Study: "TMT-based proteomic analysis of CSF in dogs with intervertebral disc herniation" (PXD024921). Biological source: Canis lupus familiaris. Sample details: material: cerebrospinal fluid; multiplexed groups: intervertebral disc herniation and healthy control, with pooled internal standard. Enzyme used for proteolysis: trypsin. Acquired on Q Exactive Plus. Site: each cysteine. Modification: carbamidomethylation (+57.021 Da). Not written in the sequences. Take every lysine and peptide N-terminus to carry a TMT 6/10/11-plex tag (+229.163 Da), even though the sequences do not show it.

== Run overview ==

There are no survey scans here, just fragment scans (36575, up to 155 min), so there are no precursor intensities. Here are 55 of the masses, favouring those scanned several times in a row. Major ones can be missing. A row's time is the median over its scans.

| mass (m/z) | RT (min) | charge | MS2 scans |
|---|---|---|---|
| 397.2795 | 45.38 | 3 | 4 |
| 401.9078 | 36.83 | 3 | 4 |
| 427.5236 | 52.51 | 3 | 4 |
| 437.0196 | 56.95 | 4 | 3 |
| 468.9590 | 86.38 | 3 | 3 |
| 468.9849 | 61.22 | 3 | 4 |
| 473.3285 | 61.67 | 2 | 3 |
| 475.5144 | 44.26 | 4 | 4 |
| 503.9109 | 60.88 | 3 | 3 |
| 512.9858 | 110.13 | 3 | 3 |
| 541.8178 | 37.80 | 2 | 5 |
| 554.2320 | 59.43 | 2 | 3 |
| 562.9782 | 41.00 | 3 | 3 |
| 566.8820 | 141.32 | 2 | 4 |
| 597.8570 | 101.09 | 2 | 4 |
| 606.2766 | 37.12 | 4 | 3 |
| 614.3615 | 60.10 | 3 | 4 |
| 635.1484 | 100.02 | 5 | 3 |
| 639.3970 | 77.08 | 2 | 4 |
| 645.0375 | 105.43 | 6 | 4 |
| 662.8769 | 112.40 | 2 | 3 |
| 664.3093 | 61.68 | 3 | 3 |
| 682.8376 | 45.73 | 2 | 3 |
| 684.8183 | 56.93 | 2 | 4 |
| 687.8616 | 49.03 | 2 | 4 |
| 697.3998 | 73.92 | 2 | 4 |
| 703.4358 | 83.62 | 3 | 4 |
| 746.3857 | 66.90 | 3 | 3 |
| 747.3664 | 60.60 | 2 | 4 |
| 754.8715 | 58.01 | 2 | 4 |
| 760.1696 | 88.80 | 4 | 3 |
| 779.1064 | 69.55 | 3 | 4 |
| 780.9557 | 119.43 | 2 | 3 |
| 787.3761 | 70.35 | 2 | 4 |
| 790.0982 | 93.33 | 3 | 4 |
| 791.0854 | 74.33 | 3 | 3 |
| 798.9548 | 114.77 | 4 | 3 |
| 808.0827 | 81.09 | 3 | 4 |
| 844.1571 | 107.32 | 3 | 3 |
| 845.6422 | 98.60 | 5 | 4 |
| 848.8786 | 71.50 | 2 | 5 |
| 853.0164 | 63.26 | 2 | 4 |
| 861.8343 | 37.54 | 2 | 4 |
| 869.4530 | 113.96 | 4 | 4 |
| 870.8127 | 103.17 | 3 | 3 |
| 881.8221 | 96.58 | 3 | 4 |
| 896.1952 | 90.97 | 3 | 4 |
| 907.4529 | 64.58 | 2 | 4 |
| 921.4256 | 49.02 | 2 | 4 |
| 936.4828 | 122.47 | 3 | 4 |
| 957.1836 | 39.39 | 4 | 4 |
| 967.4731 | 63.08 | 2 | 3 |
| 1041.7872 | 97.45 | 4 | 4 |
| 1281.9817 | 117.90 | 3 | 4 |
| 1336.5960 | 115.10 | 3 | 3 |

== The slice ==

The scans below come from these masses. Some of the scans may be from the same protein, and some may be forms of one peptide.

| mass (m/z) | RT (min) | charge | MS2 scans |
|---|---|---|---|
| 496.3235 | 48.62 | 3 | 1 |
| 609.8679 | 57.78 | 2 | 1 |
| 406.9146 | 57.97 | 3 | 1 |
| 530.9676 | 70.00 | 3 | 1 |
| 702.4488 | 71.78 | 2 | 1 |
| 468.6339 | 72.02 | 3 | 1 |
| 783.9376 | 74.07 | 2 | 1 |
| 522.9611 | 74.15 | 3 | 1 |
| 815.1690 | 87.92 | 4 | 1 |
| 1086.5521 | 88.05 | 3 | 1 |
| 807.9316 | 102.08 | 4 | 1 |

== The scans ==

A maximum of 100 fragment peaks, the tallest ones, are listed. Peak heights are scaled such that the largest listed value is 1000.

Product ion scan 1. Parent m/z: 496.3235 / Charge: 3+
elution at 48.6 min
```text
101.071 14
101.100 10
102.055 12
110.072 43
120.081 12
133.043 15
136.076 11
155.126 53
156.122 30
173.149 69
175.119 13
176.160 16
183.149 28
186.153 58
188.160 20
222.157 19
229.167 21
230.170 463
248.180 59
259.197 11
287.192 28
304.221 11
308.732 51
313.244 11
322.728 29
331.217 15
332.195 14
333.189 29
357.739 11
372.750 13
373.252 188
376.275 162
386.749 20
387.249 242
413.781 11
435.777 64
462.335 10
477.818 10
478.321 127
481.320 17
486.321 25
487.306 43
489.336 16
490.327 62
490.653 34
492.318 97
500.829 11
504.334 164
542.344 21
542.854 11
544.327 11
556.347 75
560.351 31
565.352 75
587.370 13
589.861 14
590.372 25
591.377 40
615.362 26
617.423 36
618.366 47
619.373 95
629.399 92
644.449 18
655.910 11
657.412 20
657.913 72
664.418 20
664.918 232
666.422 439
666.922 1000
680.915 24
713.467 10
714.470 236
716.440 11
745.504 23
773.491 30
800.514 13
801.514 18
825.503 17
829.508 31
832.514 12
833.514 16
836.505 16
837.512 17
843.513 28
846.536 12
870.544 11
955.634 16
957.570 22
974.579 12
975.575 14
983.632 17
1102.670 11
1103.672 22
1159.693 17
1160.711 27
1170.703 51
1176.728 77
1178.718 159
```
Best match: GKEPIQK (99%)
Protein: Ig-like domain-containing protein (A0A8C0Q611)
Peak annotations: 101.071 imm Q | 102.055 imm E | 230.170 tag ion | 259.197 a1 | 287.192 b1 | 322.728 b2++ | 357.739 y4++ | 376.275 y1 | 387.249 b3++ | 435.777 b4++ | 486.321 y2-H2O | 487.306 y2-NH3 | 490.653 p-NH3+++ | 492.318 b5++ | 504.334 y2 | 556.347 b6++ | 617.423 y3 | 644.449 b2 | 714.470 y4 | 745.504 a3 | 773.491 b3 | 825.503 y5-H2O | 843.513 y5 | 870.544 b4 | 955.634 a5 | 983.632 b5

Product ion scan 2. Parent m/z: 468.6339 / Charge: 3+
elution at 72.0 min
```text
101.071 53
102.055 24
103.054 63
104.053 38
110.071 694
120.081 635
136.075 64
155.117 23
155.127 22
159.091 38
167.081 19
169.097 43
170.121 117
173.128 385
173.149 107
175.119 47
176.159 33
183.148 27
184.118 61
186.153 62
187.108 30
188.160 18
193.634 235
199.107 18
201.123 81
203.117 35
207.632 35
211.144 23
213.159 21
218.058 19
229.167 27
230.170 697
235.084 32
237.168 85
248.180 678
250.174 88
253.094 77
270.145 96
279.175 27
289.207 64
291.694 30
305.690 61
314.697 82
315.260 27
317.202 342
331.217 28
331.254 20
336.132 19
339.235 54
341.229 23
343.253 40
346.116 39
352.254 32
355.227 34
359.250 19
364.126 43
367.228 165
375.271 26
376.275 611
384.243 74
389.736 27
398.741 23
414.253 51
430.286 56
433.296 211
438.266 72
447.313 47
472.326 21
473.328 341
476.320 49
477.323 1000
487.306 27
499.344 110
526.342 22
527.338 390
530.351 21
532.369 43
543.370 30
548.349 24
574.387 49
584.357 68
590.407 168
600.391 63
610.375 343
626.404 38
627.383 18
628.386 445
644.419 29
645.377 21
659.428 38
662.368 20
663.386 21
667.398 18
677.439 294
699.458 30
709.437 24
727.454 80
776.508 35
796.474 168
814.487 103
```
Best match: SPITVSITK (99%)
Protein: Ig-like domain-containing protein (A0A8C0Q611)
Peak annotations: 230.170 tag ion | 289.207 a1 | 317.202 b1 | 359.250 y1-NH3 | 376.275 y1 | 414.253 b2 | 477.323 y2 | 487.306 y7-NH3++ | 499.344 a3 | 527.338 b3 | 590.407 y3 | 600.391 a4 | 610.375 b4-H2O | 628.386 b4 | 659.428 y4-H2O | 677.439 y4 | 699.458 a5 | 709.437 b5-H2O | 727.454 b5 | 776.508 y5 | 796.474 b6-H2O | 814.487 b6

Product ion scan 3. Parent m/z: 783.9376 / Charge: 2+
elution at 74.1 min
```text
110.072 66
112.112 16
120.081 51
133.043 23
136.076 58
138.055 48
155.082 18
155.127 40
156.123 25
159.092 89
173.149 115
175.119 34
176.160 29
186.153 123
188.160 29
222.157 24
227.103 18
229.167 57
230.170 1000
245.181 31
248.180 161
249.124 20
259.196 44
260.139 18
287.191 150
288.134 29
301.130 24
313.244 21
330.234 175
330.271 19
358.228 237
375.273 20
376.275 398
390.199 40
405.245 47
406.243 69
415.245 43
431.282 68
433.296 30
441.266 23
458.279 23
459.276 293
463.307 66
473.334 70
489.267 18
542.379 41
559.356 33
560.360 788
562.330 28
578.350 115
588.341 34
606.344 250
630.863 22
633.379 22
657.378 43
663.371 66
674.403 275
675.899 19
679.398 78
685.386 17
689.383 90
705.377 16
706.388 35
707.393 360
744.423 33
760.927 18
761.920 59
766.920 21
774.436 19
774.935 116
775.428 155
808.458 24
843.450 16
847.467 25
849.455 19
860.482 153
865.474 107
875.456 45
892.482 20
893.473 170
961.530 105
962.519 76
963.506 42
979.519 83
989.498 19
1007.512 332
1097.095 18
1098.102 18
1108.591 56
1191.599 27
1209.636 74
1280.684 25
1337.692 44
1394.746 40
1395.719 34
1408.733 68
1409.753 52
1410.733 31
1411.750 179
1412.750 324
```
Best match: GATFTWNPSK (99%)
Protein: Ig-like domain-containing protein (A0A8C0Q611)
Peak annotations: 120.081 imm F | 159.092 imm W | 230.170 tag ion | 249.124 int TF | 259.196 a1 | 260.139 int TW-CO | 287.191 b1 | 288.134 int TW | 301.130 int WN | 330.234 a2 | 358.228 b2 | 376.275 y1 | 431.282 a3 | 441.266 b3-H2O | 459.276 b3 | 463.307 y2 | 560.360 y3 | 578.350 a4 | 606.344 b4 | 657.378 y4-NH3 | 674.403 y4 | 679.398 a5 | 689.383 b5-H2O | 707.393 b5 | 774.935 p-H2O++ | 775.428 p-NH3++ | 843.450 y5-NH3 | 860.482 y5 | 865.474 a6 | 875.456 b6-H2O | 893.473 b6 | 961.530 y6 | 979.519 a7 | 989.498 b7-H2O | 1007.512 b7 | 1108.591 y7 | 1191.599 b9 | 1209.636 y8 | 1280.684 y9

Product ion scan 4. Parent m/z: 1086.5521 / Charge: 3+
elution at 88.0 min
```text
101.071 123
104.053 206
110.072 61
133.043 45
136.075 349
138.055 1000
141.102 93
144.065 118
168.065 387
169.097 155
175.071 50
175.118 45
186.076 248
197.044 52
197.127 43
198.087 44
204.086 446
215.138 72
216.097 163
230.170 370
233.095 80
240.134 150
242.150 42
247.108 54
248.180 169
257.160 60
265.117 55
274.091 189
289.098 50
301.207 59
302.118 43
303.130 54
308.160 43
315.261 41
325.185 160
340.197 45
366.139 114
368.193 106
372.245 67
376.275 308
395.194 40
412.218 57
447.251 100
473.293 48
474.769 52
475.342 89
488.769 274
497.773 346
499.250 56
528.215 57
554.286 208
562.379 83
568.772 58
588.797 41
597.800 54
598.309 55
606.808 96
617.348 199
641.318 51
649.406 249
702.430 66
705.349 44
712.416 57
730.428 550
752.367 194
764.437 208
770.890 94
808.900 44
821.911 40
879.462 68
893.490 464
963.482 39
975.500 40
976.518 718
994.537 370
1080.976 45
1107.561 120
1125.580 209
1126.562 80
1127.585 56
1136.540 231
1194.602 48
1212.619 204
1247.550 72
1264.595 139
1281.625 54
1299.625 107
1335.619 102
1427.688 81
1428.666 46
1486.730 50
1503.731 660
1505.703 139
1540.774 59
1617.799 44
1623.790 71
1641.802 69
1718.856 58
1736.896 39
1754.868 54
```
Best match: AATGSLYTMSSQLTLPAAQCPDDSSVK (99%)
Protein: Ig-like domain-containing protein (A0A8C0Q611)
Peak annotations: 101.071 imm Q | 104.053 imm M | 133.043 imm C(cam) | 136.075 imm Y | 141.102 int PA-CO | 169.097 int PA | 175.071 int SS | 197.127 int LT-H2O | 198.087 int SQ-H2O | 215.138 int LT | 216.097 int SQ | 230.170 tag ion | 233.095 int TM | 240.134 int PAA | 242.150 int QL | 247.108 int YT-H2O | 265.117 int YT | 289.098 int QC | 301.207 b1 | 303.130 int SSQ | 368.193 int PAAQ | 372.245 b2 | 376.275 y1 | 473.293 b3 | 475.342 y2 | 488.769 y7++ | 562.379 y3 | 568.772 y8++ | 617.348 b5 | 649.406 y4 | 702.430 a6 | 712.416 b6-H2O | 730.428 b6 | 752.367 y12++ | 764.437 y5 | 808.900 y13++ | 879.462 y6 | 893.490 b7 | 976.518 y7 | 994.537 b8 | 1107.561 b9-H2O | 1125.580 b9 | 1136.540 y8 | 1194.602 b10-H2O | 1212.619 b10 | 1264.595 y9 | 1281.625 b11-H2O | 1299.625 b11 | 1335.619 y10 | 1427.688 b12 | 1486.730 y12-NH3 | 1503.731 y12 | 1540.774 b13 | 1736.896 b15-H2O

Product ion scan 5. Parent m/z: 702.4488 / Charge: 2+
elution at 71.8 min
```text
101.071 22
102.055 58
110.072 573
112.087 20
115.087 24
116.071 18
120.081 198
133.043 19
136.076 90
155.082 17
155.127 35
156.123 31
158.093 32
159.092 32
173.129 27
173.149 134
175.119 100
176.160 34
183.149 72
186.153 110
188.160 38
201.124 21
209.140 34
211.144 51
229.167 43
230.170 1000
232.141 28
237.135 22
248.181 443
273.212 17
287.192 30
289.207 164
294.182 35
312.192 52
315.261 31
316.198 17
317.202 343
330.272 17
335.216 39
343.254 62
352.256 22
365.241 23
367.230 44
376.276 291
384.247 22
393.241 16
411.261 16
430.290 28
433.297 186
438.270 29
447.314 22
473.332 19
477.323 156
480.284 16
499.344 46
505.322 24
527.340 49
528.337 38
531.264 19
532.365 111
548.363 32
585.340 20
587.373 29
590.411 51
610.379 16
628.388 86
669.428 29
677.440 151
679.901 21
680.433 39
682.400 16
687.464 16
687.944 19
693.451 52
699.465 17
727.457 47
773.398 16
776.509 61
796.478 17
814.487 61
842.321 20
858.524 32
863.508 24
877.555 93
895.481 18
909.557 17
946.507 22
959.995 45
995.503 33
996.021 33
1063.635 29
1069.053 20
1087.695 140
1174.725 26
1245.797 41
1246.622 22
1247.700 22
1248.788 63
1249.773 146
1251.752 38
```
Same neutral mass as scan 2, at another charge and at about the same time. The peaks in common include scan 2's b4, b5, b6, y1, y2, y3, y4 and y5.
Best match: SPITVSITK (99%)
Protein: Ig-like domain-containing protein (A0A8C0Q611)
Peak annotations: 230.170 tag ion | 289.207 a1 | 294.182 int PIT-H2O | 312.192 int PIT | 317.202 b1 | 376.276 y1 | 411.261 int PITV | 477.323 y2 | 499.344 a3 | 527.340 b3 | 590.411 y3 | 610.379 b4-H2O | 628.388 b4 | 677.440 y4 | 699.465 a5 | 727.457 b5 | 776.509 y5 | 796.478 b6-H2O | 814.487 b6 | 877.555 y6 | 909.557 b7-H2O | 1087.695 y8

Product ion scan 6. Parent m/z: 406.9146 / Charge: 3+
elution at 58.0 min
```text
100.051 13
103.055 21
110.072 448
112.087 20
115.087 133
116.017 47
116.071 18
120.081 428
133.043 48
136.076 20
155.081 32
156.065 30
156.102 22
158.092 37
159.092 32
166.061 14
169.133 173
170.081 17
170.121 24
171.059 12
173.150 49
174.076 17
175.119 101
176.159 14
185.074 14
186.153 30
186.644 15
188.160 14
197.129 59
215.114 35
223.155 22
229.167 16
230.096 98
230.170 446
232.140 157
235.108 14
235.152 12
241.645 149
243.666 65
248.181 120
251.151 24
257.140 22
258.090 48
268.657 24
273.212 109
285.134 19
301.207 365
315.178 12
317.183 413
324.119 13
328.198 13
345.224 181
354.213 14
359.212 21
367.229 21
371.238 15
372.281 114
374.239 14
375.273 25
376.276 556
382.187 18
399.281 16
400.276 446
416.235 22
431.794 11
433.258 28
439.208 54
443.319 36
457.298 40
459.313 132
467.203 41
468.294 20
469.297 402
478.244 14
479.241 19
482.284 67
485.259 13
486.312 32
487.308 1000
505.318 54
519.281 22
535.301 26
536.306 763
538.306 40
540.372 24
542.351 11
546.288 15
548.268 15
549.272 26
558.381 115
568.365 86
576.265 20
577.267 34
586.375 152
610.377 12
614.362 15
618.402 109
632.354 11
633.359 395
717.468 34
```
Best match: AVSVPCK (98%)
Protein: Ig-like domain-containing protein (A0A8C0Q611)
Peak annotations: 133.043 imm C(cam) | 169.133 int VP-CO | 197.129 int VP | 230.096 int PC-CO | 230.170 tag ion | 258.090 int PC | 268.657 y2++ | 273.212 a1 | 301.207 b1 | 317.183 y3++ | 372.281 a2 | 376.276 y1 | 400.276 b2 | 459.313 a3 | 469.297 b3-H2O | 487.308 b3 | 519.281 y2-NH3 | 536.306 y2 | 558.381 a4 | 568.365 b4-H2O | 586.375 b4 | 633.359 y3

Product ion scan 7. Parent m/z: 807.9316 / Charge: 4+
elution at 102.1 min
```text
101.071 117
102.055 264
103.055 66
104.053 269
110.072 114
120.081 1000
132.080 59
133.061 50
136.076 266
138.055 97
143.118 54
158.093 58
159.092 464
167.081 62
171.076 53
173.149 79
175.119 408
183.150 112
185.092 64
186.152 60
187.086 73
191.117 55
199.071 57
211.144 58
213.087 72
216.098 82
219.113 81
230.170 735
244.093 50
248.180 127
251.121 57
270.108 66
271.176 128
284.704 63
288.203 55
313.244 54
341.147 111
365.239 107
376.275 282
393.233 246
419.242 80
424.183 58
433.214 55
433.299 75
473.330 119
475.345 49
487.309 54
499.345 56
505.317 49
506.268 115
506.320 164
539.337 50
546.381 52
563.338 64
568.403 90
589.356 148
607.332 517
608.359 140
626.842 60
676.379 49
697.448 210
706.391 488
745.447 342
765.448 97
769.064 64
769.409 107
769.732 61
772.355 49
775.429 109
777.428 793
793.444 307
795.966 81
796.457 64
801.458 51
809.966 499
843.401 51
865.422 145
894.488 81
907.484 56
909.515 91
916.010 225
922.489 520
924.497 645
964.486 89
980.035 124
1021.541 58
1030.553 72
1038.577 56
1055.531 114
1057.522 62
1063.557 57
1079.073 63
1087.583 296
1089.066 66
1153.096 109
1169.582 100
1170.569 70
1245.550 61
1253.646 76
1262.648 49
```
Best match: YLTWEPLKEPDQTNMFAVTSMLR (90%)
Protein: Ig-like domain-containing protein (A0A8C0Q611)
Peak annotations: 101.071 imm Q | 102.055 imm E | 104.053 imm M | 120.081 imm F | 136.076 imm Y | 158.093 y1-NH3 | 159.092 imm W | 175.119 y1 | 183.150 int PL-CO | 185.092 int PD-CO | 191.117 int FA-CO | 211.144 int PL | 213.087 int PD | 216.098 int TN | 219.113 int FA | 230.170 tag ion | 244.093 int DQ | 271.176 y2-NH3 | 288.203 y2 | 341.147 int PDQ | 365.239 a1 | 393.233 b1 | 419.242 y3 | 433.214 int TSML | 487.309 int KE | 506.268 y4 | 506.320 b2 | 568.403 int PLK | 589.356 b3-H2O | 607.332 y5 | 697.448 int EPLK | 706.391 y6 | 745.447 b8++ | 765.448 a4 | 769.732 y18+++ | 775.429 b4-H2O | 777.428 y7 | 793.444 b4 | 801.458 b9-NH3++ | 809.966 b9++ | 894.488 a5 | 907.484 y8-NH3 | 916.010 b11++ | 922.489 b5 | 924.497 y8 | 980.035 b12++ | 1021.541 b13-H2O++ | 1030.553 b13++ | 1055.531 y9 | 1079.073 b14-NH3++ | 1087.583 b14++ | 1153.096 b15++ | 1169.582 y10 | 1253.646 b17-NH3++

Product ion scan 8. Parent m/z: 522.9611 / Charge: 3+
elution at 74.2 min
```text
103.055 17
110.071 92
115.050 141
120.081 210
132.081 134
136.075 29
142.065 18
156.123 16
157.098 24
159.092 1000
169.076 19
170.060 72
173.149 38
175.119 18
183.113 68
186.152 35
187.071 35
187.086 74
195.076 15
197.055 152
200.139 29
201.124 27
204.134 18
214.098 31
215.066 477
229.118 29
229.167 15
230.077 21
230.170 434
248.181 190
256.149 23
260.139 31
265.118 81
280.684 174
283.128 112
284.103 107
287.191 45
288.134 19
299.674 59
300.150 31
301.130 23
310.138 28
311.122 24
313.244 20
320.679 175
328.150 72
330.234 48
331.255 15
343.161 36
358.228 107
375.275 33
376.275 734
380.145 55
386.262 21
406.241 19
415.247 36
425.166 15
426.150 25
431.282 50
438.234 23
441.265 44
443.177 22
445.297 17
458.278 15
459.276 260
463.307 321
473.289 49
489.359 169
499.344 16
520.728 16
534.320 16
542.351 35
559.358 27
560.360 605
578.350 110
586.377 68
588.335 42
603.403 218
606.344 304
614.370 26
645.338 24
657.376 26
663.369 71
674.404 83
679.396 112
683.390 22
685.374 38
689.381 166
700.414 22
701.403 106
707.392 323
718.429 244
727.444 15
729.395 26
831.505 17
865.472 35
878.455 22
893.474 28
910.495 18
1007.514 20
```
Same neutral mass as scan 3, in a different charge state and at about the same time. The peaks in common include that scan's b4, b5, b6, b7, y1, y2, y3 and y4.
Best match: GATFTWNPSK (99%)
Protein: Ig-like domain-containing protein (A0A8C0Q611)
Peak annotations: 120.081 imm F | 159.092 imm W | 230.170 tag ion | 260.139 int TW-CO | 280.684 y3++ | 287.191 b1 | 288.134 int TW | 301.130 int WN | 330.234 a2 | 358.228 b2 | 376.275 y1 | 431.282 a3 | 441.265 b3-H2O | 445.297 y2-H2O | 459.276 b3 | 463.307 y2 | 542.351 y3-H2O | 560.360 y3 | 578.350 a4 | 588.335 b4-H2O | 606.344 b4 | 657.376 y4-NH3 | 674.404 y4 | 679.396 a5 | 689.381 b5-H2O | 707.392 b5 | 865.472 a6 | 893.474 b6 | 1007.514 b7

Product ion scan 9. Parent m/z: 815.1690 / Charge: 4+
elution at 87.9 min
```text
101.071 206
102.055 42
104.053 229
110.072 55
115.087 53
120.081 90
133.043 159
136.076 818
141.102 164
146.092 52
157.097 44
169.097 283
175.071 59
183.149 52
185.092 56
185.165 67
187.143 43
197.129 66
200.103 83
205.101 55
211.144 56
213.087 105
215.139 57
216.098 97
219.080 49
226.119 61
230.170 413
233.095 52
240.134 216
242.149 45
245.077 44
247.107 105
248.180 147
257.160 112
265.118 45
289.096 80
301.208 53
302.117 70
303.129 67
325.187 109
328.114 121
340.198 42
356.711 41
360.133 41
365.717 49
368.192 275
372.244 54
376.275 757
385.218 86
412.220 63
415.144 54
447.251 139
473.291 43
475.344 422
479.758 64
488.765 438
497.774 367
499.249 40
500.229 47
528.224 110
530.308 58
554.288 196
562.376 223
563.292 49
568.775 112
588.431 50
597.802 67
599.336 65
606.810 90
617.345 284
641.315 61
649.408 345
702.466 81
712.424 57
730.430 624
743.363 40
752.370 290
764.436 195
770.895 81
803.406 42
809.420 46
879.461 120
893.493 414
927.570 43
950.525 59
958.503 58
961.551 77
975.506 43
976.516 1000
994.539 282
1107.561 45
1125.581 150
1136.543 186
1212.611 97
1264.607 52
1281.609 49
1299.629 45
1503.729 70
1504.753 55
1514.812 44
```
Same neutral mass as scan 4, at another charge and at about the same time. The peaks in common include scan 4's y6, y7, y7++, y8, y8++, y9, y12 and y12++.
Best match: AATGSLYTMSSQLTLPAAQCPDDSSVK (99%)
Protein: Ig-like domain-containing protein (A0A8C0Q611)
Peak annotations: 101.071 imm Q | 104.053 imm M | 133.043 imm C(cam) | 136.076 imm Y | 141.102 int PA-CO | 169.097 int PA | 175.071 int SS | 183.149 int LP-CO | 185.092 int PD-CO | 187.143 int LT-CO | 197.129 int LT-H2O | 200.103 int AQ | 205.101 int TM-CO | 211.144 int LP | 213.087 int PD | 215.139 int LT | 216.098 int SQ | 219.080 int MS | 230.170 tag ion | 233.095 int TM | 240.134 int PAA | 242.149 int QL | 247.107 int YT-H2O | 265.118 int YT | 289.096 int QC | 301.208 b1 | 303.129 int SSQ | 328.114 int PDD | 360.133 int AQC | 368.192 int PAAQ | 372.244 b2 | 376.275 y1 | 415.144 int PDDS | 473.291 b3 | 475.344 y2 | 479.758 y7-H2O++ | 488.765 y7++ | 528.224 int PAAQC | 530.308 b4 | 562.376 y3 | 568.775 y8++ | 599.336 b5-H2O | 617.345 b5 | 649.408 y4 | 712.424 b6-H2O | 730.430 b6 | 743.363 y12-H2O++ | 752.370 y12++ | 764.436 y5 | 879.461 y6 | 893.493 b7 | 958.503 y7-H2O | 976.516 y7 | 994.539 b8 | 1107.561 b9-H2O | 1125.581 b9 | 1136.543 y8 | 1212.611 b10 | 1264.607 y9 | 1503.729 y12

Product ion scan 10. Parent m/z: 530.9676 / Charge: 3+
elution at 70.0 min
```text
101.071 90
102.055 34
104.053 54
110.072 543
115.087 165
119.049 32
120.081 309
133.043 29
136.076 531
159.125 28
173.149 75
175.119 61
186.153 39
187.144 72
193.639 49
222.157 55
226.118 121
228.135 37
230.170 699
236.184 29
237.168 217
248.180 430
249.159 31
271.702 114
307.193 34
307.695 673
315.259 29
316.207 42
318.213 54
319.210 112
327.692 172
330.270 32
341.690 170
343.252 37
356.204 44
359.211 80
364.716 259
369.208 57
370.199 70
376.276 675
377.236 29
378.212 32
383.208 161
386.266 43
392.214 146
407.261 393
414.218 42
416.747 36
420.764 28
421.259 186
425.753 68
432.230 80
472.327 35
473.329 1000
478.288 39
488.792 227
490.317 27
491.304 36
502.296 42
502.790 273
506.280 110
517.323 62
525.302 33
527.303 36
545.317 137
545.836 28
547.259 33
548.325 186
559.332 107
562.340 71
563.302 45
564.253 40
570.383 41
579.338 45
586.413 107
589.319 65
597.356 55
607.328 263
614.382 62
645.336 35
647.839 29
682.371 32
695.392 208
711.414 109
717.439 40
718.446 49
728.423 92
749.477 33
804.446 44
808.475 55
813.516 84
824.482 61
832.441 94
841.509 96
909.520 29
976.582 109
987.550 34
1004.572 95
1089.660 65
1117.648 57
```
Best match: unassigned
Several fragments fit a peptide of similar m/z: RIDNLYLPK (3+), giving 376.276 y1 | 473.329 y2 | 586.413 y3 | 614.382 b3 | 728.423 b4 | 749.477 y4 | 841.509 b5 | 1004.572 b6

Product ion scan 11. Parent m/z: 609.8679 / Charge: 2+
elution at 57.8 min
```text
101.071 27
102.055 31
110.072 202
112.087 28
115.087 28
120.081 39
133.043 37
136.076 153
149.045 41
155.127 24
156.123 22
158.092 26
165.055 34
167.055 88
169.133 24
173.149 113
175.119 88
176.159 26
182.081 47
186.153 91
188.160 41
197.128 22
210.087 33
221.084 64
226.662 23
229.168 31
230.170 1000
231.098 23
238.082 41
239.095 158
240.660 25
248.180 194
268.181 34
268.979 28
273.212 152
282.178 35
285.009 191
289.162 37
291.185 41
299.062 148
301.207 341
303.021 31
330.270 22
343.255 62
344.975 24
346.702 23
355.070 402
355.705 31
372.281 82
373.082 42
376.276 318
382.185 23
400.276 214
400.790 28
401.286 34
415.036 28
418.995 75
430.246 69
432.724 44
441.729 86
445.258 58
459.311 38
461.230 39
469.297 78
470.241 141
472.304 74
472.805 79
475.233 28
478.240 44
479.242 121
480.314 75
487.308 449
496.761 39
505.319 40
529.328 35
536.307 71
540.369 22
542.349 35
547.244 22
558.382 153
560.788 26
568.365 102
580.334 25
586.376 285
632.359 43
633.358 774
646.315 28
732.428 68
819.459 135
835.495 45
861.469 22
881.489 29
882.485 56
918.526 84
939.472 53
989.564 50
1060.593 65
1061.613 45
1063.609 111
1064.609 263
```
Same neutral mass as scan 6, in a different charge state and at about the same time. The peaks in common include that scan's b1, b2, b3, b4, y1, y2 and y3.
Best match: AVSVPCK (99%)
Protein: Ig-like domain-containing protein (A0A8C0Q611)
Peak annotations: 133.043 imm C(cam) | 230.170 tag ion | 273.212 a1 | 301.207 b1 | 372.281 a2 | 376.276 y1 | 400.276 b2 | 459.311 a3 | 469.297 b3-H2O | 487.308 b3 | 536.307 y2 | 558.382 a4 | 568.365 b4-H2O | 586.376 b4 | 633.358 y3 | 732.428 y4 | 819.459 y5 | 918.526 y6

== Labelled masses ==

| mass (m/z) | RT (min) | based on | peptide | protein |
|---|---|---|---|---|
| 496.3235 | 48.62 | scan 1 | GKEPIQK | Ig-like domain-containing protein (A0A8C0Q611) |
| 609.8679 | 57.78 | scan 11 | AVSVPCK | Ig-like domain-containing protein (A0A8C0Q611) |
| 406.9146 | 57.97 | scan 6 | AVSVPCK | Ig-like domain-containing protein (A0A8C0Q611) |
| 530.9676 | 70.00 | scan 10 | unknown | - |
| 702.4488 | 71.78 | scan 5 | SPITVSITK | Ig-like domain-containing protein (A0A8C0Q611) |
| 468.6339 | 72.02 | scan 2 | SPITVSITK | Ig-like domain-containing protein (A0A8C0Q611) |
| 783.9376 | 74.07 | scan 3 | GATFTWNPSK | Ig-like domain-containing protein (A0A8C0Q611) |
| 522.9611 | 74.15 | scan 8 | GATFTWNPSK | Ig-like domain-containing protein (A0A8C0Q611) |
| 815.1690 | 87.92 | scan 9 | AATGSLYTMSSQLTLPAAQCPDDSSVK | Ig-like domain-containing protein (A0A8C0Q611) |
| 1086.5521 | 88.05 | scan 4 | AATGSLYTMSSQLTLPAAQCPDDSSVK | Ig-like domain-containing protein (A0A8C0Q611) |
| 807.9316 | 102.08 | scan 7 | YLTWEPLKEPDQTNMFAVTSMLR | Ig-like domain-containing protein (A0A8C0Q611) |

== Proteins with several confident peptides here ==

- Scans 1, 2, 3, 4, 5, 6, 7, 8, 9 and 11: 6 peptides of Ig-like domain-containing protein (A0A8C0Q611). These scans cover residues 166-192, 204-210, 257-273, 313-321 and 376-398 of its 452 residues.